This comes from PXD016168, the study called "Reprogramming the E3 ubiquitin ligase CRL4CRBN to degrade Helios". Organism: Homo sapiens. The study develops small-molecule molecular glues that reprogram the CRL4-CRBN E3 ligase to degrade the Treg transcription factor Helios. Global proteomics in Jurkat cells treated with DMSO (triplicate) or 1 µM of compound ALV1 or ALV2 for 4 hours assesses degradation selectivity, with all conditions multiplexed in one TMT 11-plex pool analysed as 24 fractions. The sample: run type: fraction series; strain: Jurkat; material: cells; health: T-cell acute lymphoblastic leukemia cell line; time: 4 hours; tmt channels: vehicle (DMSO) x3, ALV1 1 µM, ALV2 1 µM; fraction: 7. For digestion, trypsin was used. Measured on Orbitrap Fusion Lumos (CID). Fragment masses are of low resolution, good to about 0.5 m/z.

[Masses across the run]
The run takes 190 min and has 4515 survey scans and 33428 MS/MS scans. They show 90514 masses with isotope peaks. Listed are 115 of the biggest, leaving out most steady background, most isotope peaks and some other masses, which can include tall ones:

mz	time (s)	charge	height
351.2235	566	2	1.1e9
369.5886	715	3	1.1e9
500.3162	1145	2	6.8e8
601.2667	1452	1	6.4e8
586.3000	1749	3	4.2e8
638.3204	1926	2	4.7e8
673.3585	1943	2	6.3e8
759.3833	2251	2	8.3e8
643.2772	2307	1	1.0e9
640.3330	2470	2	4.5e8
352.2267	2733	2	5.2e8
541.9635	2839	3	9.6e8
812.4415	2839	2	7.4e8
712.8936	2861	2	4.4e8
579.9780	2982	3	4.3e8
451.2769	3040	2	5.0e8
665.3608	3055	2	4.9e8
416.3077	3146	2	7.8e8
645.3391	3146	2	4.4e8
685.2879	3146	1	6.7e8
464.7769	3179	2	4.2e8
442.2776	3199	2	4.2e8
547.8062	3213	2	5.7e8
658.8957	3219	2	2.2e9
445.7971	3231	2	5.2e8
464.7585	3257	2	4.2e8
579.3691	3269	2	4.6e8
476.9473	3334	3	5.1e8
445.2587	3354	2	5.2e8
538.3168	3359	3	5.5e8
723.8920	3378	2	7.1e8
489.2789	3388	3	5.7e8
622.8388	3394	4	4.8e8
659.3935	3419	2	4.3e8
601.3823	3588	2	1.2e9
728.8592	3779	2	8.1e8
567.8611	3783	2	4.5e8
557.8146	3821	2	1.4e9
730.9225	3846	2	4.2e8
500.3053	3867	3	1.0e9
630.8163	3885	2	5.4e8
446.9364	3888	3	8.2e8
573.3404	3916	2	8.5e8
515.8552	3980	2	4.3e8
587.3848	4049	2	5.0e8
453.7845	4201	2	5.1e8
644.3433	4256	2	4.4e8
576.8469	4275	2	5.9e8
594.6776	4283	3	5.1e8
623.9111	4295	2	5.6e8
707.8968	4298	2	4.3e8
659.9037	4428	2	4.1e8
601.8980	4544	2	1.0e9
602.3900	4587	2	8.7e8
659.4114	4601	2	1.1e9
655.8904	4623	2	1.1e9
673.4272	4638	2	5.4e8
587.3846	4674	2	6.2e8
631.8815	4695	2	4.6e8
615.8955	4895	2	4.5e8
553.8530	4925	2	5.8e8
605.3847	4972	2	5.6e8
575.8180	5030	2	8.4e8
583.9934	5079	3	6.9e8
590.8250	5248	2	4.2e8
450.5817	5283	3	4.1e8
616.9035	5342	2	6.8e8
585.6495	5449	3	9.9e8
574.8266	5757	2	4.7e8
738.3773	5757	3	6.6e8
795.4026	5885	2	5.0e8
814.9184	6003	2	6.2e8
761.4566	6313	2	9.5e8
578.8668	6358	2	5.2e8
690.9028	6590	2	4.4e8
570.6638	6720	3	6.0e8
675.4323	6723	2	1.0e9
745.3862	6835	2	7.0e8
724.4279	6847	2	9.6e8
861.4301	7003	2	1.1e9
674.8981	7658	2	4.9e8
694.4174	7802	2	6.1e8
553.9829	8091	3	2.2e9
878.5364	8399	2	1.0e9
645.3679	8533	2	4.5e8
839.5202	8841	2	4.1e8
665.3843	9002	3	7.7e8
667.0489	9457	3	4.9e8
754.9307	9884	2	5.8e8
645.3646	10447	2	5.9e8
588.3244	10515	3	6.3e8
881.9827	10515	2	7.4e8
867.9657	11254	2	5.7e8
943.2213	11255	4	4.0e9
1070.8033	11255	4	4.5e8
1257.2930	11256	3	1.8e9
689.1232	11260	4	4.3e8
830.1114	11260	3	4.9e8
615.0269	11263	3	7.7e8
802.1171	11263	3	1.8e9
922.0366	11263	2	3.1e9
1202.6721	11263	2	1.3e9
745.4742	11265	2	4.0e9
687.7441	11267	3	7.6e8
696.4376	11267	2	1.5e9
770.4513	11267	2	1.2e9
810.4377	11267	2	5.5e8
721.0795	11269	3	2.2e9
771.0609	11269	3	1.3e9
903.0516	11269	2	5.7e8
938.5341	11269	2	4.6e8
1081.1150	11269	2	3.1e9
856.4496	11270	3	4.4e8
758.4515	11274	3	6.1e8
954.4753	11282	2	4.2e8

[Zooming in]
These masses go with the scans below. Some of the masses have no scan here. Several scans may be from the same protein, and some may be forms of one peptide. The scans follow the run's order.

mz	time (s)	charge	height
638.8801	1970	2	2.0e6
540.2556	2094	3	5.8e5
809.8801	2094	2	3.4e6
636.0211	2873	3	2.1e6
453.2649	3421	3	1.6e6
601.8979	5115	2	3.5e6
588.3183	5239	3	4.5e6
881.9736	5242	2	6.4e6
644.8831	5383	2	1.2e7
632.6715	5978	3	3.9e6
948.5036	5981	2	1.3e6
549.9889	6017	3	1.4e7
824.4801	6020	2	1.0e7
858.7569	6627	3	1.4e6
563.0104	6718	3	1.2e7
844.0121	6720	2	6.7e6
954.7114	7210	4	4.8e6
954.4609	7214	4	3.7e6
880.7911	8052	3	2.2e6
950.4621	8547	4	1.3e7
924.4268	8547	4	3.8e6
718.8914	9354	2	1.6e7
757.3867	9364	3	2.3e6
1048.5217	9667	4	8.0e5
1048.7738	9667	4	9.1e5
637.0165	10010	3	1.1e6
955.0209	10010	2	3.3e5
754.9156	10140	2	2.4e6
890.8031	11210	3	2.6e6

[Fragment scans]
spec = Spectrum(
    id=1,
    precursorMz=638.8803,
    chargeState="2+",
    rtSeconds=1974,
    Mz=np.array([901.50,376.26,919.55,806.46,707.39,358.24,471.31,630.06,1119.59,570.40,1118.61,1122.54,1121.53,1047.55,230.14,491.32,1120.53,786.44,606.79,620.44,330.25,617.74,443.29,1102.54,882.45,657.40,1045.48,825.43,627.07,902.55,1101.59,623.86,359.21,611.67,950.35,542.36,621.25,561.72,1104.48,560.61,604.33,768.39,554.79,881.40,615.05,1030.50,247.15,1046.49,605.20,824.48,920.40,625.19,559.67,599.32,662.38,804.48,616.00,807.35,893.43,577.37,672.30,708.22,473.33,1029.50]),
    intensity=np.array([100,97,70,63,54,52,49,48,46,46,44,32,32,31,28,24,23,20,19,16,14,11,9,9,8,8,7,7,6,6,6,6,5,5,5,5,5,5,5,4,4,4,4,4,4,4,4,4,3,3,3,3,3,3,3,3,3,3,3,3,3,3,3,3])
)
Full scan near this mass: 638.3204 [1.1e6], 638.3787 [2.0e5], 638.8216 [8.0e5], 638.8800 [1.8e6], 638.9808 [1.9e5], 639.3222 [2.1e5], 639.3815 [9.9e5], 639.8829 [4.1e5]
Labelled peaks: 376.26 [y1 +K[TMT6plex]] | 491.32 [y2 +D] | 620.44 [y3 +E] | 707.39 [y4 +S] | 806.46 [y5 +V] | 919.55 [y6 +I] | 358.24 [b1 +[TMT6plex]-Q] | 471.31 [b2 +I] | 570.40 [b3 +V] | 657.40 [b4 +S] | 786.44 [b5 +E] | 901.50 [b6 +D] | 473.33 [y2-18] | 768.39 [b5-18] | 330.25 [a1] | 443.29 [a2] | 542.36 [a3] | 630.06 [precursor-18(2+)] | 621.25 [y3 iso1] | 708.22 [y4 iso1] | 807.35 [y5 iso1] | 920.40 [y6 iso1]
Proposed sequence: [TMT6plex]-QIVSEDK[TMT6plex]
Est. probability: 0.99
Competing matches: n/a
Source protein: Protein Mis18-alpha (MIS18A, Q9NYP9)

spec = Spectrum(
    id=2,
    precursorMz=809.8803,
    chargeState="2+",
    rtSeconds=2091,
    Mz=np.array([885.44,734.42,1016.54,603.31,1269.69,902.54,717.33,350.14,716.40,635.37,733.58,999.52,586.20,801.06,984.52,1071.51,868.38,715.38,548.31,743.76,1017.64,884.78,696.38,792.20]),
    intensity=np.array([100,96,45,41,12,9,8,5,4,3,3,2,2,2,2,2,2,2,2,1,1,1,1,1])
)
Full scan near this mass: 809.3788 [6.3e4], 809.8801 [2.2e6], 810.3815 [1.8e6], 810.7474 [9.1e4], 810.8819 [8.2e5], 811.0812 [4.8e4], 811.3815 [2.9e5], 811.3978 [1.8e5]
Labelled peaks: 350.14 [y3 +C[Carbamidomethyl]GN] | 603.31 [y6 +PGV] | 717.33 [y7 +N] | 885.44 [y9 +PA] | 984.52 [y10 +V] | 548.31 [b3 +[TMT6plex]-C[Carbamidomethyl]SA] | 635.37 [b4 +S] | 734.42 [b5 +V] | 902.54 [b7 +PA] | 1016.54 [b8 +N] | 1269.69 [b11 +PGV] | 586.20 [y6-17] | 868.38 [y9-17] | 716.40 [b5-18] | 999.52 [b8-17] | 801.06 [precursor-18(2+)] | 1017.64 [b8 iso1]
Proposed sequence: [TMT6plex]-C[Carbamidomethyl]SASVPANPGVC[Carbamidomethyl]GN
Est. probability: 0.90
Competing matches: n/a
Source protein: E3 ubiquitin-protein ligase UBR4 (UBR4, Q5T4S7)

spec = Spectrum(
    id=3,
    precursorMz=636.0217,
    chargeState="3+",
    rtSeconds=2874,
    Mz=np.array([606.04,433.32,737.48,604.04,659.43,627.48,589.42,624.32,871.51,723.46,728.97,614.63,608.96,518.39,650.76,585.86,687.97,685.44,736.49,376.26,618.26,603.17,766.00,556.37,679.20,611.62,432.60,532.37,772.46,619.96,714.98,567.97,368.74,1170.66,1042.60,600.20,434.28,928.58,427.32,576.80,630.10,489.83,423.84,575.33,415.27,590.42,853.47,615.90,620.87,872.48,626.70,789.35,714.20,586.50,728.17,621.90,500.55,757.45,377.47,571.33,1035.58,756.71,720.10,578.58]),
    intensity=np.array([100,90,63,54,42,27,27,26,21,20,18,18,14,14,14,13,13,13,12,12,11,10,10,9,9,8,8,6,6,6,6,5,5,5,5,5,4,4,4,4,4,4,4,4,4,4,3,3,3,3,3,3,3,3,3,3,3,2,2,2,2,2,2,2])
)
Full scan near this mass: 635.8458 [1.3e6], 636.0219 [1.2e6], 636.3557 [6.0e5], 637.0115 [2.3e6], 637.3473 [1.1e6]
Labelled peaks: 376.26 [y1 +K[TMT6plex]] | 433.32 [y2 +G] | 532.37 [y3 +V] | 589.42 [y4 +G] | 736.49 [y5 +M[Oxidation]] | 368.74 [y5(2+)] | 489.83 [y7(2+) +NQ] | 1035.58 [y8 +G] | 518.39 [y8(2+)] | 567.97 [y9(2+) +V] | 611.62 [y10(2+) +S] | 556.37 [b3 +[TMT6plex]-QVV] | 685.44 [b4 +E] | 772.46 [b5 +S] | 871.51 [b6 +V] | 928.58 [b7 +G] | 1042.60 [b8 +N] | 1170.66 [b9 +Q] | 585.86 [b9(2+)] | 659.43 [b10(2+) +M[Oxidation]] | 687.97 [b11(2+) +G] | 737.48 [b12(2+) +V] | 415.27 [y2-18] | 853.47 [b6-18] | 766.00 [b13(2+) or y13-18(2+)] | 434.28 [y2 iso1] | 590.42 [y4 iso1] | 872.48 [b6 iso1]
Proposed sequence: [TMT6plex]-QVVESVGNQM[Oxidation]GVGK[TMT6plex]
Est. probability: 0.99
Competing matches: n/a
Source protein: Serine/threonine-protein kinase RIO2 (RIOK2, Q9BVS4)

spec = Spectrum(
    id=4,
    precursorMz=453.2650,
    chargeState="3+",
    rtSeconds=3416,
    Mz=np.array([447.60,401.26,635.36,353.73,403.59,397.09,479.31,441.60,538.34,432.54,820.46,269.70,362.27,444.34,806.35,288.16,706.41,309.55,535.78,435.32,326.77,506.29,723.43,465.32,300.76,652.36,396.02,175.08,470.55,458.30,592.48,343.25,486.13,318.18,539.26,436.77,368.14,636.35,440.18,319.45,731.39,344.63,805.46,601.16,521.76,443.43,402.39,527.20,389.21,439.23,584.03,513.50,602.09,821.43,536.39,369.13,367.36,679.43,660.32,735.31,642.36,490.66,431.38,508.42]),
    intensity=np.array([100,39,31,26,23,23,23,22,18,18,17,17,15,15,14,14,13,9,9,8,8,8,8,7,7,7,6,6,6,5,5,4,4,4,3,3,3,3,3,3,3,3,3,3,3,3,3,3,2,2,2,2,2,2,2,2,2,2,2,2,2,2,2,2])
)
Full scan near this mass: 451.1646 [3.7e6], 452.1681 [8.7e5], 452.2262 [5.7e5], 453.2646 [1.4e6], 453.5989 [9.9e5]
Labelled peaks: 175.08 [y1 +R] | 288.16 [y2 +I] | 401.26 [y3 +L] | 538.34 [y4 +H] | 269.70 [y4(2+)] | 652.36 [y5 +N] | 326.77 [y5(2+)] | 723.43 [y6 +A] | 362.27 [y6(2+)] | 343.25 [b1 +[TMT6plex]-L] | 506.29 [b2 +Y] | 635.36 [b3 +E] | 706.41 [b4 +A] | 353.73 [b4(2+)] | 820.46 [b5 +N] | 479.31 [b6(2+) +H] | 535.78 [b7(2+) +L] | 592.48 [b8(2+) +I] | 447.60 [precursor-18(3+)] | 402.39 [y3 iso1] | 539.26 [y4 iso1] | 636.35 [b3 iso1] | 821.43 [b5 iso1]
Proposed sequence: [TMT6plex]-LYEANHLIR
Est. probability: 0.99
Competing matches: n/a
Source protein: Kelch-like protein 28 (KLHL28, Q9NXS3)

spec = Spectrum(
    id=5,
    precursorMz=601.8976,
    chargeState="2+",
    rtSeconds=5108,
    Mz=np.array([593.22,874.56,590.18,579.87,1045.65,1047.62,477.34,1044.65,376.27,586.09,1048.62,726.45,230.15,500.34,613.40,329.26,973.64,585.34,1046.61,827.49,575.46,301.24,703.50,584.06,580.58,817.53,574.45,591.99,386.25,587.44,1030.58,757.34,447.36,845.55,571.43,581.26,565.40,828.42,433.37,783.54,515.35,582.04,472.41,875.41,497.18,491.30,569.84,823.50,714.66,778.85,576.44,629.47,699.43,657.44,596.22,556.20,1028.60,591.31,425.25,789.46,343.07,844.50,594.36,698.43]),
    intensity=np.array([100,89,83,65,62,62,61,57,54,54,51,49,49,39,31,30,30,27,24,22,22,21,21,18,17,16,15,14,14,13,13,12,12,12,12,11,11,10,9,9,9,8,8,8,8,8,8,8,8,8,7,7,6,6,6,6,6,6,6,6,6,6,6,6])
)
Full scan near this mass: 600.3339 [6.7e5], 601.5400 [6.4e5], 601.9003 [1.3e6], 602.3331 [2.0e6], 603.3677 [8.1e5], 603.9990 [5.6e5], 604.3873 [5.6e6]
Labelled peaks: 376.27 [y1 +K[TMT6plex]] | 477.34 [y2 +T] | 703.50 [y4 +LI] | 817.53 [y5 +N] | 874.56 [y6 +G] | 329.26 [b1 +[TMT6plex]-V] | 386.25 [b2 +G] | 500.34 [b3 +N] | 613.40 [b4 +L] | 726.45 [b5 +I] | 827.49 [b6 +T] | 596.22 [b4-17] | 301.24 [a1] | 472.41 [a3] | 698.43 [a5] | 593.22 [precursor-18(2+)] | 828.42 [b6 iso1] | 875.41 [y6 iso1]
Proposed sequence: [TMT6plex]-VGNLITK[TMT6plex]
Est. probability: 0.99
Competing matches: n/a
Source protein: E3 ubiquitin-protein ligase UBR4 (UBR4, Q5T4S7)

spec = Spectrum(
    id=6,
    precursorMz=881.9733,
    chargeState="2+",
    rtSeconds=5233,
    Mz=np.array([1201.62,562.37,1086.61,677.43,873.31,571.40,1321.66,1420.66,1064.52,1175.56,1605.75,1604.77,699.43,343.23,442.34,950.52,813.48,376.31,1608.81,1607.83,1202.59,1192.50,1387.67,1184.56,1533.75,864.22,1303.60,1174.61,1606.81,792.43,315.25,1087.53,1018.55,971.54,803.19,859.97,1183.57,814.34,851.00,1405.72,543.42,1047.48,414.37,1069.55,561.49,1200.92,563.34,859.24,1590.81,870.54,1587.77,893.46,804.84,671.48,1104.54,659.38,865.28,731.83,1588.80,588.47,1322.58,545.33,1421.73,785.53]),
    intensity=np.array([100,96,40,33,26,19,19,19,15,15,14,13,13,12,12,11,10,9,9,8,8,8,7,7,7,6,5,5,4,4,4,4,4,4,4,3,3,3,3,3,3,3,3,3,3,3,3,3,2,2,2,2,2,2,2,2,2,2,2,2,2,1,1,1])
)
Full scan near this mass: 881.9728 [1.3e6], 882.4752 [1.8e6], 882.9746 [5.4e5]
Labelled peaks: 376.31 [y1 +K[TMT6plex]] | 562.37 [y2 +W] | 677.43 [y3 +D] | 792.43 [y4 +D] | 893.46 [y5 +T] | 950.52 [y6 +G] | 1064.52 [y7 +N] | 1192.50 [y8 +Q] | 1321.66 [y9 +E] | 1420.66 [y10 +V] | 343.23 [b1 +[TMT6plex]-L] | 442.34 [b2 +V] | 571.40 [b3 +E] | 699.43 [b4 +Q] | 813.48 [b5 +N] | 870.54 [b6 +G] | 971.54 [b7 +T] | 1086.61 [b8 +D] | 1201.62 [b9 +D] | 1387.67 [b10 +W] | 545.33 [y2-17] | 659.38 [y3-18] | 1047.48 [y7-17] | 1174.61 [y8-18] | 1175.56 [y8-17] | 1303.60 [y9-18] | 1069.55 [b8-17] | 1183.57 [b9-18] | 1184.56 [b9-17] | 315.25 [a1] | 414.37 [a2] | 543.42 [a3] | 671.48 [a4] | 873.31 [precursor-18(2+)] | 563.34 [y2 iso1] | 814.34 [b5 iso1] | 1087.53 [b8 iso1] | 1202.59 [b9 iso1] | 1322.58 [y9 iso1] | 1421.73 [y10 iso1]
Proposed sequence: [TMT6plex]-LVEQNGTDDWK[TMT6plex]
Est. probability: 0.99
Competing matches: n/a
Source protein: Transcriptional activator Myb (MYB, P10242)

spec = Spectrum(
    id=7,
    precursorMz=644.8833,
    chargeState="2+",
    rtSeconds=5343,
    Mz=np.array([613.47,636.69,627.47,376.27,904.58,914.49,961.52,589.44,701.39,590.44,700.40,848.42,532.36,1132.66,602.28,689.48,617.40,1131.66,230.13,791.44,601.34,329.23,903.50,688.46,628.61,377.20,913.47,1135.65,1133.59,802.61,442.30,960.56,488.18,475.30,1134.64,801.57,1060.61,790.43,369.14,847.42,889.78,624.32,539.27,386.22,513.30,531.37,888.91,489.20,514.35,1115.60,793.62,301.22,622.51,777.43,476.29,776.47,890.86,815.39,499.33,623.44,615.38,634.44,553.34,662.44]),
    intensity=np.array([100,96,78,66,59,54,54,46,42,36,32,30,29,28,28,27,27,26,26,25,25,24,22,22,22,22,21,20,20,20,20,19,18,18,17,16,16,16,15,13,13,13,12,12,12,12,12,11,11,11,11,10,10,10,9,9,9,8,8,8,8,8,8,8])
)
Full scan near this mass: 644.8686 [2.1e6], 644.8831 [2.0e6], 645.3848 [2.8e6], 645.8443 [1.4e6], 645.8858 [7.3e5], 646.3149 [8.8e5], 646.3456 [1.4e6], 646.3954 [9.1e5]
Labelled peaks: 386.22 [y3 +PNR] | 499.33 [y4 +L] | 662.44 [y5 +Y] | 776.47 [y6 +N] | 847.42 [y7 +A] | 960.56 [y8 +I] | 329.23 [b1 +[TMT6plex]-V] | 442.30 [b2 +I] | 513.30 [b3 +A] | 627.47 [b4 +N] | 790.43 [b5 +Y] | 903.50 [b6 +L] | 369.14 [y3-17] | 301.22 [a1] | 636.69 [precursor-17(2+)] | 628.61 [b4 iso1]
Proposed sequence: [TMT6plex]-VIANYLPNR
Est. probability: 0.99
Competing matches: n/a
Source protein: Transcriptional activator Myb (MYB, P10242)

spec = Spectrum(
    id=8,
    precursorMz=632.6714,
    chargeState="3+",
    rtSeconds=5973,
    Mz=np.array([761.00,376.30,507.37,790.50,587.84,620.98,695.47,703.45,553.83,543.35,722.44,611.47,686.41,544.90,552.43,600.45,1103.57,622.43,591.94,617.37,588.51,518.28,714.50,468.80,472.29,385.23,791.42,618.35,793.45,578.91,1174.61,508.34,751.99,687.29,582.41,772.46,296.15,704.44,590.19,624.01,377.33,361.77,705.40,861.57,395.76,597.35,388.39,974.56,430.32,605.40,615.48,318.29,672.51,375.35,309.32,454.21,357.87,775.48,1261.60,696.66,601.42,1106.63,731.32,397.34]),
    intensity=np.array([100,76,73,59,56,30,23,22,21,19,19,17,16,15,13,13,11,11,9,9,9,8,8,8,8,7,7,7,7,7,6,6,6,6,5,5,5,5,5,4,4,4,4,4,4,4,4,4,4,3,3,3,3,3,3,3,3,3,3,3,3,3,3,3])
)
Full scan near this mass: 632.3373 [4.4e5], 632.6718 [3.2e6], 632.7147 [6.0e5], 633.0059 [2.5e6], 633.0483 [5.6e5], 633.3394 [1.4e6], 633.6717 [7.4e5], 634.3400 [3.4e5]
Labelled peaks: 376.30 [y1 +K[TMT6plex]] | 507.37 [y2 +M] | 318.29 [y3(2+) +Q] | 722.44 [y4 +S] | 361.77 [y4(2+)] | 793.45 [y5 +A] | 397.34 [y5(2+)] | 1106.63 [y8 +PSE] | 553.83 [y8(2+)] | 597.35 [y9(2+) +S] | 430.32 [b2 +[TMT6plex]-SL] | 703.45 [b4 +C[Carbamidomethyl]L] | 974.56 [b7 +SPS] | 1103.57 [b8 +E] | 552.43 [b8(2+)] | 1174.61 [b9 +A] | 587.84 [b9(2+)] | 1261.60 [b10 +S] | 695.47 [b11(2+) +Q] | 761.00 [b12(2+) +M] | 617.37 [y3-18] | 775.48 [y5-18] | 544.90 [y8-18(2+)] | 772.46 [b5-18] | 543.35 [b8-18(2+)] | 578.91 [b9-18(2+)] | 622.43 [b10-18(2+)] | 751.99 [b12-18(2+)] | 686.41 [b11-18(2+) or b4-17] | 790.50 [b5 or y12(2+)] | 377.33 [y1 iso1] | 508.34 [y2 iso1]
Proposed sequence: [TMT6plex]-SLC[Carbamidomethyl]LSPSEASQMK[TMT6plex]
Est. probability: 0.99
Competing matches: n/a
Source protein: Anaphase-promoting complex subunit 1 (ANAPC1, Q9H1A4)

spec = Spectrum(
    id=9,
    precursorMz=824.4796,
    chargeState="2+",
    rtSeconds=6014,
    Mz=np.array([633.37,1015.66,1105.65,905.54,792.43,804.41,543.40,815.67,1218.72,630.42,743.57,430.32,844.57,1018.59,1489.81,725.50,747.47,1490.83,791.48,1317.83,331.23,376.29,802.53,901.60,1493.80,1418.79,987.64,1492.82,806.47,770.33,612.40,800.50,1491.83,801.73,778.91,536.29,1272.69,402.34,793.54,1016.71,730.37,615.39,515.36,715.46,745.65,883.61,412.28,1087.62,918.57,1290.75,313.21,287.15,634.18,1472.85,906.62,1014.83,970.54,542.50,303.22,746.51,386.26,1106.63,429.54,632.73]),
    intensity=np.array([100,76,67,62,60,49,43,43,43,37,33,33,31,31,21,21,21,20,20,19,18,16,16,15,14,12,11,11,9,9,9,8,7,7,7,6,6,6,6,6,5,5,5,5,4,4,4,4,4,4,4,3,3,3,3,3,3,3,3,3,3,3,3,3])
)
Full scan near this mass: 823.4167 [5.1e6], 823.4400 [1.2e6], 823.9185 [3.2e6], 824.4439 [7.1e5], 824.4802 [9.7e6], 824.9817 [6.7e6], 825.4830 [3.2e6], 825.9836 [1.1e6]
Labelled peaks: 376.29 [y1 +K[TMT6plex]] | 536.29 [y2 +C[Carbamidomethyl]] | 633.37 [y3 +P] | 747.47 [y4 +N] | 804.41 [y5 +G] | 905.54 [y6 +T] | 1018.59 [y7 +L] | 1105.65 [y8 +S] | 1218.72 [y9 +L] | 1317.83 [y10 +V] | 331.23 [b1 +[TMT6plex]-T] | 430.32 [b2 +V] | 543.40 [b3 +L] | 630.42 [b4 +S] | 743.57 [b5 +L] | 844.57 [b6 +T] | 901.60 [b7 +G] | 1015.66 [b8 +N] | 1272.69 [b10 +PC[Carbamidomethyl]] | 615.39 [y3-18] | 730.37 [y4-17] | 1087.62 [y8-18] | 412.28 [b2-18] | 612.40 [b4-18] | 725.50 [b5-18] | 883.61 [b7-18] | 303.22 [a1] | 402.34 [a2] | 515.36 [a3] | 715.46 [a5] | 987.64 [a8] | 815.67 [precursor-18(2+)] | 634.18 [y3 iso1] | 906.62 [y6 iso1] | 1016.71 [b8 iso1] | 1106.63 [y8 iso1]
Proposed sequence: [TMT6plex]-TVLSLTGNPC[Carbamidomethyl]K[TMT6plex]
Est. probability: 0.99
Competing matches: n/a
Source protein: E3 ubiquitin-protein ligase UBR4 (UBR4, Q5T4S7)

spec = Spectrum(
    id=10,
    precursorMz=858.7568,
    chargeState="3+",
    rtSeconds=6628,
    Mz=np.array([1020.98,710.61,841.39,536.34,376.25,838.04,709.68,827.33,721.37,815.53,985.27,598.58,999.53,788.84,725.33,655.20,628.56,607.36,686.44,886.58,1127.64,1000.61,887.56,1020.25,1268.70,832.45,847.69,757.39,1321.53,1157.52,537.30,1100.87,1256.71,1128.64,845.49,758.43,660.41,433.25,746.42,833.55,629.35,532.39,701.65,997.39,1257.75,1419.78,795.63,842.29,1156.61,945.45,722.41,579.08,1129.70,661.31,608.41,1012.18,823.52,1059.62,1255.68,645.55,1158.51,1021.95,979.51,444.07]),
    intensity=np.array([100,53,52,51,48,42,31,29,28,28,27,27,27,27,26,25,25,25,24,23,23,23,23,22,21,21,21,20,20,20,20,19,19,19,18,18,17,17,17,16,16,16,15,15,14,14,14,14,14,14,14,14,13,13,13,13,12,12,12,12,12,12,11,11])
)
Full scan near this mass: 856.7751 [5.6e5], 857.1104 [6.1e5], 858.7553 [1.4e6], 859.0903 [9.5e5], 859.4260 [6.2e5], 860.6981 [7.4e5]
Labelled peaks: 376.25 [y1 +K[TMT6plex]] | 536.34 [y2 +C[Carbamidomethyl]] | 607.36 [y3 +A] | 721.37 [y4 +N] | 1156.61 [y7 +C[Carbamidomethyl]M[Oxidation]Q] | 660.41 [y8(2+) +Y] | 788.84 [y10(2+) +QQ] | 686.44 [b5] | 757.39 [b6 +A] | 886.58 [b7 +E] | 999.53 [b8 +L] | 1127.64 [b9 +Q] | 1255.68 [b10 +Q] | 628.56 [b10(2+)] | 709.68 [b11(2+) +Y] | 1020.25 [b16(2+)] | 832.45 [y5-17] | 979.51 [y6-17] | 537.30 [y2 iso1] | 722.41 [y4 iso1] | 1128.64 [b9 iso1]
Proposed sequence: [TMT6plex]-VSQAAAELQQYC[Carbamidomethyl]M[Oxidation]QNAC[Carbamidomethyl]K[TMT6plex]
Est. probability: 0.99
Competing matches: n/a
Source protein: Guanine nucleotide-binding protein G(I)/G(S)/G(O) subunit gamma-10 (GNG10, P50151)

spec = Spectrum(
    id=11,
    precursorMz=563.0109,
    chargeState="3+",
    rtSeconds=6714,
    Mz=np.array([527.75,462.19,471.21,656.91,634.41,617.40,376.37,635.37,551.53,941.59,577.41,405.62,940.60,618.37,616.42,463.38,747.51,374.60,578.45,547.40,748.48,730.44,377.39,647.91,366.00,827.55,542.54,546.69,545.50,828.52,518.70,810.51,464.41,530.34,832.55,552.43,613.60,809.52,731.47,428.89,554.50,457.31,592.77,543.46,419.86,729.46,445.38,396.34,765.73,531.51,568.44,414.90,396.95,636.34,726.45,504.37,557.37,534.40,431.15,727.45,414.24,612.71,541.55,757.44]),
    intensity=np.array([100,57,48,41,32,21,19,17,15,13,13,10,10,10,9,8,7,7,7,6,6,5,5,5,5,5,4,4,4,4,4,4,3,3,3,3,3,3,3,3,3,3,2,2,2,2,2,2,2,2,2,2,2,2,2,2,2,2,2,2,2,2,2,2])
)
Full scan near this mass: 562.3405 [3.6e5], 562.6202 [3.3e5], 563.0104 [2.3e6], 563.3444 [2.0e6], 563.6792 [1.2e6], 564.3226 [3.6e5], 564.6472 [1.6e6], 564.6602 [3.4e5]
Labelled peaks: 376.37 [y1 +K[TMT6plex]] | 463.38 [y2 +S] | 577.41 [y3 +N] | 634.41 [y4 +G] | 747.51 [y5 +L] | 726.45 [b6] | 827.55 [b7 +T] | 940.60 [b8 +I] | 471.21 [b8(2+)] | 527.75 [b9(2+) +L] | 445.38 [y2-18] | 616.42 [y4-18] | 617.40 [y4-17] | 729.46 [y5-18] | 730.44 [y5-17] | 551.53 [y9-18(2+)] | 809.52 [b7-18] | 377.39 [y1 iso1] | 464.41 [y2 iso1] | 578.45 [y3 iso1] | 618.37 [y4-17 iso1] | 635.37 [y4 iso1] | 731.47 [y5-17 iso1]
Proposed sequence: [TMT6plex]-LGPAGTTILGNSK[TMT6plex]
Est. probability: 0.99
Competing matches: n/a
Source protein: Erythroid differentiation-related factor 1 (EDRF1, Q3B7T1)

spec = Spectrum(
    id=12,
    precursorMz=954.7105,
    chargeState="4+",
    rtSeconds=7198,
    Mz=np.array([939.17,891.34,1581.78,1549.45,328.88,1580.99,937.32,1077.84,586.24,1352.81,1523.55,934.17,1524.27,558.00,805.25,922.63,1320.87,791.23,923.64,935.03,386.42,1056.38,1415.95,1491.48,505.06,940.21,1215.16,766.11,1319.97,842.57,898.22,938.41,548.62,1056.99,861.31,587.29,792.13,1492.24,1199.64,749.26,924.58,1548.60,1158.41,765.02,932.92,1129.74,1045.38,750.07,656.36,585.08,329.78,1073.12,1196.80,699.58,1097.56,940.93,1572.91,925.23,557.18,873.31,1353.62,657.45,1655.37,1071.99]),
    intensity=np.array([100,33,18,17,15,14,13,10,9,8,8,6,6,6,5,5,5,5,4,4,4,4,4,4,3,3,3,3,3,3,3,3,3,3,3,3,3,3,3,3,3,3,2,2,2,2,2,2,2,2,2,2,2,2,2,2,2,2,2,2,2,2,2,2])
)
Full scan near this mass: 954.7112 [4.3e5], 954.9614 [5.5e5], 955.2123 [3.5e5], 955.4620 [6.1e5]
Labelled peaks: 656.36 [y5] | 328.88 [y5(2+)] | 386.42 [y6(2+) +D] | 586.24 [b4] | 587.29 [b4 iso1]
Proposed sequence: [TMT6plex]-AVGEPM[Oxidation]RPLAEEC[Carbamidomethyl]C[Carbamidomethyl]QLGLGLC[Carbamidomethyl]DQVDDPDLRR with an M+1 precursor
Est. probability: 0.35
Competing matches: [TMT6plex]-AVGEPM[Oxidation]RPLAEEC[Carbamidomethyl]C[Carbamidomethyl]Q[Deamidated]LGLGLC[Carbamidomethyl]DQVDDPDLRR [0.05]
A deamidated peptide is hard to tell from a heavier isotope of the unmodified one.
Source protein: Importin-4 (IPO4, Q8TEX9), if the peptide is right

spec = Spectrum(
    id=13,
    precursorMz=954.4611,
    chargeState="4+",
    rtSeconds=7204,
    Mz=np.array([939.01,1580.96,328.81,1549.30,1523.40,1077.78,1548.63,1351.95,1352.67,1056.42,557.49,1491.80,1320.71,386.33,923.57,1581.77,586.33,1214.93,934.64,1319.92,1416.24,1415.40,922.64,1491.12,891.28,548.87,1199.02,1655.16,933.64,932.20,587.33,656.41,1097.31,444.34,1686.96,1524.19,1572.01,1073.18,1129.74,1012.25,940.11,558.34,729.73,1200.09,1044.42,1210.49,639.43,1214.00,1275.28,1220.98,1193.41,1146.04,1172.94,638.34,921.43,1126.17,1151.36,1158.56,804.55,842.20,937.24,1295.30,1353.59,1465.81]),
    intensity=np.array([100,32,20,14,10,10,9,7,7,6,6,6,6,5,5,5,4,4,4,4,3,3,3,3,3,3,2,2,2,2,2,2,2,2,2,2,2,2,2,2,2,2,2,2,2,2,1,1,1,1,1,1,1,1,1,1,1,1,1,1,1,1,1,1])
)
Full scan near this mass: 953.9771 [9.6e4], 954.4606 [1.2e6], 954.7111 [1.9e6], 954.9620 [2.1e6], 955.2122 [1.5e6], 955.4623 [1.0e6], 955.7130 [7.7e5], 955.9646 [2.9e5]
Labelled peaks: 656.41 [y5] | 328.81 [y5(2+)] | 386.33 [y6(2+) +D] | 557.49 [y9(2+) +QVD] | 1415.40 [y24(2+)] | 586.33 [b4] | 923.57 [b14(2+)] | 1351.95 [b22(2+)] | 1056.42 [y18-18(2+)] | 587.33 [b4 iso1]
Proposed sequence: [TMT6plex]-AVGEPM[Oxidation]RPLAEEC[Carbamidomethyl]C[Carbamidomethyl]QLGLGLC[Carbamidomethyl]DQVDDPDLRR
Est. probability: 0.90
Competing matches: n/a
Source protein: Importin-4 (IPO4, Q8TEX9)

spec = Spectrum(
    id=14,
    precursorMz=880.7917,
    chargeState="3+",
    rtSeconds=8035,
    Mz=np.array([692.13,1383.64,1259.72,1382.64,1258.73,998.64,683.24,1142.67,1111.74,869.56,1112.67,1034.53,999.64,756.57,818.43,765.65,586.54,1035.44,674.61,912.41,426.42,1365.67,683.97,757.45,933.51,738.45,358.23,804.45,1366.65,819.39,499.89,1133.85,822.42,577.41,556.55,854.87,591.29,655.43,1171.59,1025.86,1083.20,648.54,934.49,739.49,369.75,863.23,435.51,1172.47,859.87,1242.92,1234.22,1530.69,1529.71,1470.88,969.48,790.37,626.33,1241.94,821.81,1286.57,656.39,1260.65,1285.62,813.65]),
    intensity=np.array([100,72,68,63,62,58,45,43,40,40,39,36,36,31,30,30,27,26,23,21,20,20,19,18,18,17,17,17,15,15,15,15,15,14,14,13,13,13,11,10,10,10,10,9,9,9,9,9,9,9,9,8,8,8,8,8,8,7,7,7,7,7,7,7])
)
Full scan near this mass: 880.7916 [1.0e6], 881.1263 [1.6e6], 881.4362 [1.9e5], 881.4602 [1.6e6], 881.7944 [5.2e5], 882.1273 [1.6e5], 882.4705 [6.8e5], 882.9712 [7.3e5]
Labelled peaks: 591.29 [y5] | 818.43 [y7 +NL] | 933.51 [y8 +D] | 1034.53 [y9 +T] | 1171.59 [y10 +H] | 586.54 [y10(2+)] | 1285.62 [y11 +N] | 1382.64 [y12 +P] | 692.13 [y12(2+)] | 1529.71 [y13 +F] | 765.65 [y13(2+)] | 821.81 [y14(2+) +L] | 358.23 [b1 +[TMT6plex]-Q] | 655.43 [b4 +PSL] | 756.57 [b5 +T] | 869.56 [b6 +L] | 435.51 [b6(2+)] | 998.64 [b7 +E] | 1111.74 [b8 +L] | 556.55 [b8(2+)] | 1258.73 [b9 +F] | 854.87 [b13(2+)] | 912.41 [b14(2+) +D] | 969.48 [b15(2+) +N] | 1025.86 [b16(2+) +L] | 577.41 [y10-18(2+)] | 1365.67 [y12-17] | 813.65 [y14-17(2+)] | 738.45 [b5-18] | 656.39 [b4 iso1] | 757.45 [b5 iso1] | 819.39 [y7 iso1] | 934.49 [y8 iso1] | 999.64 [b7 iso1] | 1035.44 [y9 iso1] | 1172.47 [y10 iso1] | 1286.57 [y11 iso1] | 1366.65 [y12-17 iso1] | 1530.69 [y13 iso1]
Proposed sequence: [TMT6plex]-QPSLTLELFPNHTDNLNSSQR
Est. probability: 0.99
Competing matches: n/a
Source protein: Ral GTPase-activating protein subunit beta (RALGAPB, Q86X10)

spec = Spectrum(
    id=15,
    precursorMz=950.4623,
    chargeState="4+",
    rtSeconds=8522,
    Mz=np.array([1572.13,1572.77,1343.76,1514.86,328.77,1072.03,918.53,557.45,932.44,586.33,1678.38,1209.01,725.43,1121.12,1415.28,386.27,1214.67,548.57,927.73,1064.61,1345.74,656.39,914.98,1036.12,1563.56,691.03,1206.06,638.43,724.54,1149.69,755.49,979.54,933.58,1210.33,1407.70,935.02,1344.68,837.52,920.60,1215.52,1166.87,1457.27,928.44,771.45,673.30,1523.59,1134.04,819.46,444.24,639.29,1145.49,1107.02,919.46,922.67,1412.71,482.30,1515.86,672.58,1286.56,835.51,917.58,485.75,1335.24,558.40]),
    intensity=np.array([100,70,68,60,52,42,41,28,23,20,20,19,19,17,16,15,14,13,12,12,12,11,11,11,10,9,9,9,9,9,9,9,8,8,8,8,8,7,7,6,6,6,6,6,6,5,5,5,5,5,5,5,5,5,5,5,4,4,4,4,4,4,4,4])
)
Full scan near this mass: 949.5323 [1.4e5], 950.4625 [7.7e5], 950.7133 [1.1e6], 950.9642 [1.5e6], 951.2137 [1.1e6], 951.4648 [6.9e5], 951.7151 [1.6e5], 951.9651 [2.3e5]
Against scan 13, the neutral mass is about 16.00 Da lighter. Shared peaks include scan 13's b4, y5, y5(2+), y6(2+), y9(2+) and y24(2+). Shifted by that mass, divided by the ion's charge: scan 13's b22(2+) to 1343.76.
Labelled peaks: 444.24 [y3 +LRR] | 656.39 [y5 +PD] | 328.77 [y5(2+)] | 771.45 [y6 +D] | 386.27 [y6(2+)] | 557.45 [y9(2+) +QVD] | 1145.49 [y19(2+)] | 1210.33 [y20(2+) +E] | 1415.28 [y24(2+)] | 1072.03 [y27(3+) +PMR] | 1134.04 [y29(3+) +GE] | 586.33 [b4] | 485.75 [b7(2+) +PMR] | 691.03 [b11(2+)] | 755.49 [b12(2+) +E] | 835.51 [b13(2+) +C[Carbamidomethyl]] | 979.54 [b15(2+) +C[Carbamidomethyl]Q] | 1036.12 [b16(2+) +L] | 1064.61 [b17(2+) +G] | 1121.12 [b18(2+) +L] | 1149.69 [b19(2+) +G] | 1206.06 [b20(2+) +L] | 1343.76 [b22(2+) +C[Carbamidomethyl]D] | 1407.70 [b23(2+) +Q] | 1457.27 [b24(2+) +V] | 1514.86 [b25(2+) +D] | 1572.13 [b26(2+) +D] | 1678.38 [b28(2+) +PD] | 1209.01 [b30(3+) +LR] | 638.43 [y5-18] | 1563.56 [b26-18(2+) or b26-17(2+)]
Proposed sequence: [TMT6plex]-AVGEPMRPLAEEC[Carbamidomethyl]C[Carbamidomethyl]QLGLGLC[Carbamidomethyl]DQVDDPDLRR
Est. probability: 0.99
Competing matches: n/a
Source protein: Importin-4 (IPO4, Q8TEX9)

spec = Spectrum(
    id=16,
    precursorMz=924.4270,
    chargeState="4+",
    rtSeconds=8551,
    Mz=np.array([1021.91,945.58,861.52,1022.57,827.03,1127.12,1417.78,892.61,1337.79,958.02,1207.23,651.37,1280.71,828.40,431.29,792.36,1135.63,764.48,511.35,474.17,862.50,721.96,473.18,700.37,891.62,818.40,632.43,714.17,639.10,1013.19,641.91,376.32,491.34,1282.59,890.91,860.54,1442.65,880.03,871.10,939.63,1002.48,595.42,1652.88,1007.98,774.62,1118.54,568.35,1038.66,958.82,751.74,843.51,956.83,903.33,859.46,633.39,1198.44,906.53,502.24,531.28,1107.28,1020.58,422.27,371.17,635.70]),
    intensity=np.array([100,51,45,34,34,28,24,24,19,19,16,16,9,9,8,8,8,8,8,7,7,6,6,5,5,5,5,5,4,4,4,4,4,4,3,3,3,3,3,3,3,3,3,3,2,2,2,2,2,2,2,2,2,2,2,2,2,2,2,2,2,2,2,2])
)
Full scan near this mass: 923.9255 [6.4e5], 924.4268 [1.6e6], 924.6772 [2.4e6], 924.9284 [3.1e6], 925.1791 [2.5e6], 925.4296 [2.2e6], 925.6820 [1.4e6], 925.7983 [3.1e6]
Labelled peaks: 376.32 [y1 +K[TMT6plex]] | 491.34 [y2 +D] | 651.37 [y3 +C[Carbamidomethyl]] | 764.48 [y4 +I] | 861.52 [y5 +P] | 431.29 [y5(2+)] | 511.35 [y6(2+) +C[Carbamidomethyl]] | 1135.63 [y7 +N] | 568.35 [y7(2+)] | 1282.59 [y8 +F] | 641.91 [y8(2+)] | 1442.65 [y9 +C[Carbamidomethyl]] | 721.96 [y9(2+)] | 1652.88 [y11 +PL] | 827.03 [y11(2+)] | 531.28 [b3 +[TMT6plex]-ADD] | 700.37 [b10(2+)] | 828.40 [b12(2+) +QQ] | 892.61 [b13(2+) +Q] | 958.02 [b14(2+) +M] | 1021.91 [b15(2+) +Q] | 1127.12 [b17(2+) +PL] | 1207.23 [b18(2+) +C[Carbamidomethyl]] | 1280.71 [b19(2+) +F] | 1337.79 [b20(2+) +N] | 1417.78 [b21(2+) +C[Carbamidomethyl]] | 843.51 [y5-18] | 1013.19 [b15-18(2+)] | 862.50 [y5 iso1]
Proposed sequence: [TMT6plex]-ADDIC[Carbamidomethyl]DHTLEQQQMQPLC[Carbamidomethyl]FNC[Carbamidomethyl]PIC[Carbamidomethyl]DK[TMT6plex]
Est. probability: 0.99
Competing matches: n/a
Source protein: Calcium-binding and coiled-coil domain-containing protein 2 (CALCOCO2, Q13137)

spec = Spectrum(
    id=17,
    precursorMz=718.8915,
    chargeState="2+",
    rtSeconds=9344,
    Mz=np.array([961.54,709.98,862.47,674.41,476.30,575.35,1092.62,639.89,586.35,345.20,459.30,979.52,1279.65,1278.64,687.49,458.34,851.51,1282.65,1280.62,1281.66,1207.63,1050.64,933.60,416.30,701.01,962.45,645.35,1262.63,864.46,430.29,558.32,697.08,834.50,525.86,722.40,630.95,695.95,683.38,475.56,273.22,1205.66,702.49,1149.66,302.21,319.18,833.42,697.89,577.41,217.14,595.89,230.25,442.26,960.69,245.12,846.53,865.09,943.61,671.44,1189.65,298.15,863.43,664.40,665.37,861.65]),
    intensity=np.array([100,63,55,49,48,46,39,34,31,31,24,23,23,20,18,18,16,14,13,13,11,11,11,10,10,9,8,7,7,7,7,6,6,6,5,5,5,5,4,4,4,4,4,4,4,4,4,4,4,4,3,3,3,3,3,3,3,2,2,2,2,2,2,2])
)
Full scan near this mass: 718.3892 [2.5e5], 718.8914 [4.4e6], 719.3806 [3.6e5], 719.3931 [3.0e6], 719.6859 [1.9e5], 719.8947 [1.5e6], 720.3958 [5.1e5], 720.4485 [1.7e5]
Labelled peaks: 476.30 [y4] | 575.35 [y5 +V] | 722.40 [y6 +F] | 851.51 [y7 +E] | 979.52 [y8 +Q] | 1092.62 [y9 +L] | 345.20 [b1 +[TMT6plex]-D] | 458.34 [b2 +L] | 586.35 [b3 +Q] | 862.47 [b5 +EF] | 961.54 [b6 +V] | 1205.66 [b8 +PF] | 1262.63 [b9 +G] | 459.30 [y4-17] | 833.42 [y7-18] | 943.61 [b6-18] | 430.29 [a2] | 687.49 [a4] | 933.60 [a6] | 709.98 [precursor-18(2+)] | 863.43 [b5 iso1]
Proposed sequence: [TMT6plex]-DLQEFVPFGR
Est. probability: 0.99
Competing matches: n/a
Source protein: Anaphase-promoting complex subunit 1 (ANAPC1, Q9H1A4)

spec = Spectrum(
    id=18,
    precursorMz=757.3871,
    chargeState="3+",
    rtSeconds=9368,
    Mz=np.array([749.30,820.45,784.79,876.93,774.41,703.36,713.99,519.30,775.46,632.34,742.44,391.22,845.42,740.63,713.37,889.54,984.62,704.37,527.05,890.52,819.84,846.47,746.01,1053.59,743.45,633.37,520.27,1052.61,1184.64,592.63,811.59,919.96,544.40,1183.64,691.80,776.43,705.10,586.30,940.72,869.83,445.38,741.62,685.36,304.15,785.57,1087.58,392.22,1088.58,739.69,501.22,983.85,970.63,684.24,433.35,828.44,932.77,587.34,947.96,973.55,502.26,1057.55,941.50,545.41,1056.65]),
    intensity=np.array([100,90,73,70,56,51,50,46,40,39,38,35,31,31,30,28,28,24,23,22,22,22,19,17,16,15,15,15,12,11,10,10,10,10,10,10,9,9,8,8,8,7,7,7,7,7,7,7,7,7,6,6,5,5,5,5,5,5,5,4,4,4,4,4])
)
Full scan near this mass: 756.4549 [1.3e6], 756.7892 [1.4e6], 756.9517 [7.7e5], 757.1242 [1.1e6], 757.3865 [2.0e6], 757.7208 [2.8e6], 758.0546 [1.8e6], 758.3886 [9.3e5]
Labelled peaks: 304.15 [y2 +ER] | 391.22 [y3 +S] | 519.30 [y4 +Q] | 632.34 [y5 +L] | 703.36 [y6 +A] | 774.41 [y7 +A] | 845.42 [y8 +A] | 973.55 [y9 +Q] | 1087.58 [y10 +N] | 544.40 [y10(2+)] | 691.80 [y12(2+) +YM] | 586.30 [b3 +[TMT6plex]-NEI] | 742.44 [b5 +GV] | 889.54 [b6 +F] | 1052.61 [b7 +Y] | 1183.64 [b8 +M] | 713.37 [b10(2+) +NQ] | 749.30 [b11(2+) +A] | 784.79 [b12(2+) +A] | 819.84 [b13(2+) +A] | 876.93 [b14(2+) +L] | 940.72 [b15(2+) +Q] | 501.22 [y4-18] | 685.36 [y6-18] | 828.44 [y8-17] | 392.22 [y3 iso1] | 520.27 [y4 iso1] | 587.34 [b3 iso1] | 633.37 [y5 iso1] | 704.37 [y6 iso1] | 743.45 [b5 iso1] | 846.47 [y8 iso1]
Proposed sequence: [TMT6plex]-NEIGVFYMNQAAALQSER
Est. probability: 0.99
Competing matches: n/a
Source protein: Erythroid differentiation-related factor 1 (EDRF1, Q3B7T1)

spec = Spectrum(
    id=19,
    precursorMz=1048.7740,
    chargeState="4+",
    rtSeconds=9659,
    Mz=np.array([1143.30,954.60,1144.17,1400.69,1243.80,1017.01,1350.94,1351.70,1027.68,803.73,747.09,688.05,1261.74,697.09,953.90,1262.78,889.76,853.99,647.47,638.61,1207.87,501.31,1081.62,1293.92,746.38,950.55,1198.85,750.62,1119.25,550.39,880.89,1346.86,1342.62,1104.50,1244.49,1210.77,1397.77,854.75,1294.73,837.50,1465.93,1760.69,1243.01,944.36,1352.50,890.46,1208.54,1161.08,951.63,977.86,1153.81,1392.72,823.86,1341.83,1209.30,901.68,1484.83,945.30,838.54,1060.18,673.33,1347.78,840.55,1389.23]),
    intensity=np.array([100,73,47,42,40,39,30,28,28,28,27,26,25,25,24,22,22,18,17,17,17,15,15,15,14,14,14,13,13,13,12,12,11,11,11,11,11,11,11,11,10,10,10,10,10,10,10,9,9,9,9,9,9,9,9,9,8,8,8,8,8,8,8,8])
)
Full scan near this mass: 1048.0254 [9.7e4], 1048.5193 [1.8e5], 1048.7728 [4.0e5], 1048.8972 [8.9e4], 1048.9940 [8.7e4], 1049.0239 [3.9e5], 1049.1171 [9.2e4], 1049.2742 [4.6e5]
Labelled peaks: 550.39 [y3 +SSK[TMT6plex]] | 837.50 [y6 +SSL] | 950.55 [y7 +L] | 1261.74 [y10 +PVD] | 1143.30 [y19(2+)] | 1207.87 [y20(2+) +E] | 1243.01 [y21(2+) +A] | 1350.94 [y23(2+) +NT] | 501.31 [b2 +[TMT6plex]-RN[Deamidated]] | 673.33 [b4 +GD] | 647.47 [b10(2+)] | 1392.72 [b11 +V] | 697.09 [b11(2+)] | 746.38 [b12(2+) +V] | 803.73 [b13(2+) +N] | 853.99 [b14(2+) +T] | 889.76 [b15(2+) +A] | 1060.18 [b18(2+) +EPD] | 1346.86 [b23(2+)] | 1465.93 [b25(2+) +TH] | 1341.83 [y23-18(2+)] | 750.62 [y5 or y12(2+)] | 1293.92 [y22(2+) or b10] | 951.63 [y7 iso1] | 1262.78 [y10 iso1]
Proposed sequence: [TMT6plex]-RN[Deamidated]GDGSLLYSVVNTAEPDADEEETHPVDLSSLSSK[TMT6plex] with an M+1 precursor
Est. probability: 0.85
Competing matches: n/a
Source protein: Bromodomain-containing protein 9 (BRD9, Q9H8M2)

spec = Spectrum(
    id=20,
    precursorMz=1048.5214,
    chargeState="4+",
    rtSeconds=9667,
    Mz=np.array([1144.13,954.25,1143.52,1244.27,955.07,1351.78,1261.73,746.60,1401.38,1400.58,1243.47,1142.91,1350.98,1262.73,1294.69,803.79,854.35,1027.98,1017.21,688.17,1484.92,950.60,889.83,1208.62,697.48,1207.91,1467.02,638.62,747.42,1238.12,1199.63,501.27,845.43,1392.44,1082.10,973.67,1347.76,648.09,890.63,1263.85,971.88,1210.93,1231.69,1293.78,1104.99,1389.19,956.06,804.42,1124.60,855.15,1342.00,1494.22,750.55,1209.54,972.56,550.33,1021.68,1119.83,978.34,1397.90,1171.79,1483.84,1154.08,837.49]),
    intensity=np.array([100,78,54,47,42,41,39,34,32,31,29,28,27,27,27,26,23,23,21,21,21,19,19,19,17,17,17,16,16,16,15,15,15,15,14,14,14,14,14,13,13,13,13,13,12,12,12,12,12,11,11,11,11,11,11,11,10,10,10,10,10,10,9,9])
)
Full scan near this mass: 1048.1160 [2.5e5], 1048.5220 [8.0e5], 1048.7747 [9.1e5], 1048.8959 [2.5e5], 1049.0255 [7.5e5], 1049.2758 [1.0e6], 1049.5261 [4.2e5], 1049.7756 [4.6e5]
Labelled peaks: 550.33 [y3 +SSK[TMT6plex]] | 750.55 [y5 +SL] | 837.49 [y6 +S] | 950.60 [y7 +L] | 1261.73 [y10 +PVD] | 1143.52 [y19(2+)] | 1207.91 [y20(2+) +E] | 1350.98 [y23(2+) +NTA] | 1400.58 [y24(2+) +V] | 501.27 [b2 +[TMT6plex]-RN[Deamidated]] | 746.60 [b12(2+)] | 954.25 [b16(2+)] | 1144.13 [b20-18(2+)] | 1293.78 [y22(2+) or b10] | 1262.73 [y10 iso1]
Proposed sequence: [TMT6plex]-RN[Deamidated]GDGSLLYSVVNTAEPDADEEETHPVDLSSLSSK[TMT6plex]
Est. probability: 0.70
Competing matches: [TMT6plex]-RNGDGSLLYSVVN[Deamidated]TAEPDADEEETHPVDLSSLSSK[TMT6plex] [0.05]
These differ only in where the modification sits.
Source protein: Bromodomain-containing protein 9 (BRD9, Q9H8M2), if the peptide is right

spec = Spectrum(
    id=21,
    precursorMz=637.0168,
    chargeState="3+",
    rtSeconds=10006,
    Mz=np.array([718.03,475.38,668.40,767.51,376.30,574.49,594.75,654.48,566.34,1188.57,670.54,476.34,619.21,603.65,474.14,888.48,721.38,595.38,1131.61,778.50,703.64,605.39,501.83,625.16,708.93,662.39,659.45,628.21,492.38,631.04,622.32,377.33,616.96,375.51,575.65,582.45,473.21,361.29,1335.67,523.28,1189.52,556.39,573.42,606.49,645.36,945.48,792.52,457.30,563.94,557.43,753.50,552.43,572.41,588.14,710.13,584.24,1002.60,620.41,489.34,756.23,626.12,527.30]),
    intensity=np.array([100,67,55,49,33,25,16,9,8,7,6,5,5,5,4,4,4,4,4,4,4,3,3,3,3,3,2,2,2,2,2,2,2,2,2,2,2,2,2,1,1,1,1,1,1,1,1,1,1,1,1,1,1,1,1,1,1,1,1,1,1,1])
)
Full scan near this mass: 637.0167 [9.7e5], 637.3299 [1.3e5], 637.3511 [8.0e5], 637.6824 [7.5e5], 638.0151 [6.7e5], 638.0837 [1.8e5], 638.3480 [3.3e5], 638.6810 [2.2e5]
Labelled peaks: 376.30 [y1 +K[TMT6plex]] | 475.38 [y2 +V] | 574.49 [y3 +V] | 721.38 [y4 +F] | 778.50 [y5 +G] | 492.38 [b2 +[TMT6plex]-MM] | 605.39 [b3 +L] | 662.39 [b4 +G] | 888.48 [b6 +PE] | 945.48 [b7 +G] | 501.83 [b8(2+) +G] | 1131.61 [b9 +E] | 566.34 [b9(2+)] | 1188.57 [b10 +G] | 594.75 [b10(2+)] | 1335.67 [b11 +F] | 668.40 [b11(2+)] | 718.03 [b12(2+) +V] | 767.51 [b13(2+) +V] | 659.45 [b11-18(2+)] | 708.93 [b12-18(2+)] | 377.33 [y1 iso1] | 476.34 [y2 iso1] | 575.65 [y3 iso1] | 606.49 [b3 iso1] | 1189.52 [b10 iso1]
Proposed sequence: [TMT6plex]-MMLGPEGGEGFVVK[TMT6plex]
Est. probability: 0.99
Competing matches: n/a
Source protein: Heterogeneous nuclear ribonucleoprotein F (HNRNPF, P52597)

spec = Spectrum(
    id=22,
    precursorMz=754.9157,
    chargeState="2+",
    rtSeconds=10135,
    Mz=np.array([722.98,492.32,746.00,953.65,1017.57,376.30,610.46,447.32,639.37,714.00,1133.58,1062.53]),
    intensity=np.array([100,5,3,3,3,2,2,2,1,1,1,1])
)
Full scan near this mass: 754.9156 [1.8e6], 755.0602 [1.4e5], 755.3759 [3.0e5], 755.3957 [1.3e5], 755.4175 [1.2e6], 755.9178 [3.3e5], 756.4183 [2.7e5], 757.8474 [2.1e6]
Labelled peaks: 376.30 [y1 +K[TMT6plex]] | 447.32 [y2 +A] | 610.46 [y3 +Y] | 1017.57 [y6 +FM[Oxidation]L] | 492.32 [b2 +[TMT6plex]-FD] | 639.37 [b3 +F] | 1062.53 [b6 +M[Oxidation]LY] | 1133.58 [b7 +A] | 746.00 [precursor-18(2+)]
Proposed sequence: [TMT6plex]-FDFM[Oxidation]LYAK[TMT6plex]
Est. probability: 0.99
Competing matches: n/a
Source protein: E3 ubiquitin-protein ligase UBR4 (UBR4, Q5T4S7)

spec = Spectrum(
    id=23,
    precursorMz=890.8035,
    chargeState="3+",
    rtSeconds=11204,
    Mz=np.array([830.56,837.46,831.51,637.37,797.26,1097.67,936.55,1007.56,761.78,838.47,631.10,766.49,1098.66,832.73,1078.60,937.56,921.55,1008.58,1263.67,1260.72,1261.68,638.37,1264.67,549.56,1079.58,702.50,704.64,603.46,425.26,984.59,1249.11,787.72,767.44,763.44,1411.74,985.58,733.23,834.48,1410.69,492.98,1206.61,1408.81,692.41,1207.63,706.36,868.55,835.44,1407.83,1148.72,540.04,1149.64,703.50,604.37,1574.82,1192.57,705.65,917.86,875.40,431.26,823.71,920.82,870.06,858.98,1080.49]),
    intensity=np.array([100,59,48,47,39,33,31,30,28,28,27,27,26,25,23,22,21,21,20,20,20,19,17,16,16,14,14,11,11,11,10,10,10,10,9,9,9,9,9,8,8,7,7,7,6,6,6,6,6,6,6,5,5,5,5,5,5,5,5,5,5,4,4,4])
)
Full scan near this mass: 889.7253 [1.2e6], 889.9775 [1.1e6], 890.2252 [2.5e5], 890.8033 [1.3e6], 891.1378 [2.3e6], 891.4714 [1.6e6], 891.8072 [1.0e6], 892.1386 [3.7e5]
Labelled peaks: 425.26 [y3 +HLR] | 637.37 [y5 +PD] | 766.49 [y6 +E] | 837.46 [y7 +A] | 936.55 [y8 +V] | 1007.56 [y9 +A] | 1078.60 [y10 +A] | 540.04 [y10(2+)] | 1206.61 [y12 +GA] | 1263.67 [y13 +G] | 1410.69 [y14 +F] | 787.72 [y15(2+) +Y] | 603.46 [b3 +[TMT6plex]-MLE] | 702.50 [b4 +V] | 830.56 [b5 +Q] | 984.59 [b7 +PG] | 1097.67 [b8 +L] | 549.56 [b8(2+)] | 1260.72 [b9 +Y] | 631.10 [b9(2+)] | 1407.83 [b10 +F] | 704.64 [b10(2+)] | 761.78 [b12(2+) +GG] | 797.26 [b13(2+) +A] | 1249.11 [b22(2+)] | 1574.82 [b13-18] | 823.71 [b14-18(2+)] | 858.98 [b15-18(2+)] | 733.23 [b11(2+) or y21(3+)] | 604.37 [b3 iso1] | 638.37 [y5 iso1] | 703.50 [b4 iso1] | 767.44 [y6 iso1] | 831.51 [b5 iso1] | 838.47 [y7 iso1] | 937.56 [y8 iso1] | 1008.58 [y9 iso1] | 1079.58 [y10 iso1] | 1098.66 [b8 iso1] | 1207.63 [y12 iso1] | 1261.68 [b9 iso1] | 1264.67 [y13 iso1] | 1411.74 [y14 iso1]
Proposed sequence: [TMT6plex]-MLEVQPGLYFGGAAAVAEPDHLR
Est. probability: 0.99
Competing matches: n/a
Source protein: Dual specificity protein phosphatase 12 (DUSP12, Q9UNI6)

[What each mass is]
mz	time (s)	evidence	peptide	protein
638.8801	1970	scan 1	[TMT6plex]-QIVSEDK[TMT6plex]	MIS18A
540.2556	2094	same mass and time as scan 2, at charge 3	[TMT6plex]-C[Carbamidomethyl]SASVPANPGVC[Carbamidomethyl]GN	UBR4
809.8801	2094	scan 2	[TMT6plex]-C[Carbamidomethyl]SASVPANPGVC[Carbamidomethyl]GN	UBR4
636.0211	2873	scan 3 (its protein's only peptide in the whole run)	[TMT6plex]-QVVESVGNQM[Oxidation]GVGK[TMT6plex]	RIOK2 (rests on one peptide)
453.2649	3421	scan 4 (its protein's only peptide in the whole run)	[TMT6plex]-LYEANHLIR	KLHL28 (rests on one peptide)
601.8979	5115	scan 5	[TMT6plex]-VGNLITK[TMT6plex]	UBR4
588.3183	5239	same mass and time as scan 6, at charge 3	[TMT6plex]-LVEQNGTDDWK[TMT6plex]	MYB
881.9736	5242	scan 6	[TMT6plex]-LVEQNGTDDWK[TMT6plex]	MYB
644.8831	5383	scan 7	[TMT6plex]-VIANYLPNR	MYB
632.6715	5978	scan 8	[TMT6plex]-SLC[Carbamidomethyl]LSPSEASQMK[TMT6plex]	ANAPC1
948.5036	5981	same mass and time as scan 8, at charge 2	[TMT6plex]-SLC[Carbamidomethyl]LSPSEASQMK[TMT6plex]	ANAPC1
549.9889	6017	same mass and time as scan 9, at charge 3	[TMT6plex]-TVLSLTGNPC[Carbamidomethyl]K[TMT6plex]	UBR4
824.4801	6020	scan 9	[TMT6plex]-TVLSLTGNPC[Carbamidomethyl]K[TMT6plex]	UBR4
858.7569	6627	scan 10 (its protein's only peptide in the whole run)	[TMT6plex]-VSQAAAELQQYC[Carbamidomethyl]M[Oxidation]QNAC[Carbamidomethyl]K[TMT6plex]	GNG10 (rests on one peptide)
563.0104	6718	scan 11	[TMT6plex]-LGPAGTTILGNSK[TMT6plex]	EDRF1
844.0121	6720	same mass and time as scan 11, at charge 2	[TMT6plex]-LGPAGTTILGNSK[TMT6plex]	EDRF1
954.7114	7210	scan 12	[TMT6plex]-AVGEPM[Oxidation]RPLAEEC[Carbamidomethyl]C[Carbamidomethyl]QLGLGLC[Carbamidomethyl]DQVDDPDLRR with an M+1 precursor (only a guess)	IPO4, if the peptide is right
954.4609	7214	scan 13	[TMT6plex]-AVGEPM[Oxidation]RPLAEEC[Carbamidomethyl]C[Carbamidomethyl]QLGLGLC[Carbamidomethyl]DQVDDPDLRR	IPO4
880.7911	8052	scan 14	[TMT6plex]-QPSLTLELFPNHTDNLNSSQR	RALGAPB
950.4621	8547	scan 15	[TMT6plex]-AVGEPMRPLAEEC[Carbamidomethyl]C[Carbamidomethyl]QLGLGLC[Carbamidomethyl]DQVDDPDLRR	IPO4
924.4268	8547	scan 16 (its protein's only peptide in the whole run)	[TMT6plex]-ADDIC[Carbamidomethyl]DHTLEQQQMQPLC[Carbamidomethyl]FNC[Carbamidomethyl]PIC[Carbamidomethyl]DK[TMT6plex]	CALCOCO2 (rests on one peptide)
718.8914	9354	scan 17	[TMT6plex]-DLQEFVPFGR	ANAPC1
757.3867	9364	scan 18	[TMT6plex]-NEIGVFYMNQAAALQSER	EDRF1
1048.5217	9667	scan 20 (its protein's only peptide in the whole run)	[TMT6plex]-RN[Deamidated]GDGSLLYSVVNTAEPDADEEETHPVDLSSLSSK[TMT6plex] (uncertain)	BRD9, if the peptide is right (rests on one peptide)
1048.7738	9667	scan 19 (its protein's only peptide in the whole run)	[TMT6plex]-RN[Deamidated]GDGSLLYSVVNTAEPDADEEETHPVDLSSLSSK[TMT6plex] with an M+1 precursor	BRD9 (rests on one peptide)
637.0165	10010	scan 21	[TMT6plex]-MMLGPEGGEGFVVK[TMT6plex]	HNRNPF
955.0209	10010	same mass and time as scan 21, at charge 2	[TMT6plex]-MMLGPEGGEGFVVK[TMT6plex]	HNRNPF
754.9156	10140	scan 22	[TMT6plex]-FDFM[Oxidation]LYAK[TMT6plex]	UBR4
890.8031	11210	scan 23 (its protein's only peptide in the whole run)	[TMT6plex]-MLEVQPGLYFGGAAAVAEPDHLR	DUSP12 (rests on one peptide)

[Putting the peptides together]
- Scans 2, 5, 9 and 22: 4 peptides of E3 ubiquitin-protein ligase UBR4 (UBR4, Q5T4S7). These scans cover residues 1953-1963, 3663-3676, 3711-3718 and 4209-4215 of its 5183 residues.
- Scans 6 and 7: 2 peptides of Transcriptional activator Myb (MYB, P10242). These scans cover residues 54-73 of its 640 residues.
- Scans 8 and 17: 2 peptides of Anaphase-promoting complex subunit 1 (ANAPC1, Q9H1A4). These scans cover residues 16-25 and 727-739 of its 1944 residues.
- Scans 11 and 18: 2 peptides of Erythroid differentiation-related factor 1 (EDRF1, Q3B7T1). These scans cover residues 87-99 and 845-862 of its 1238 residues.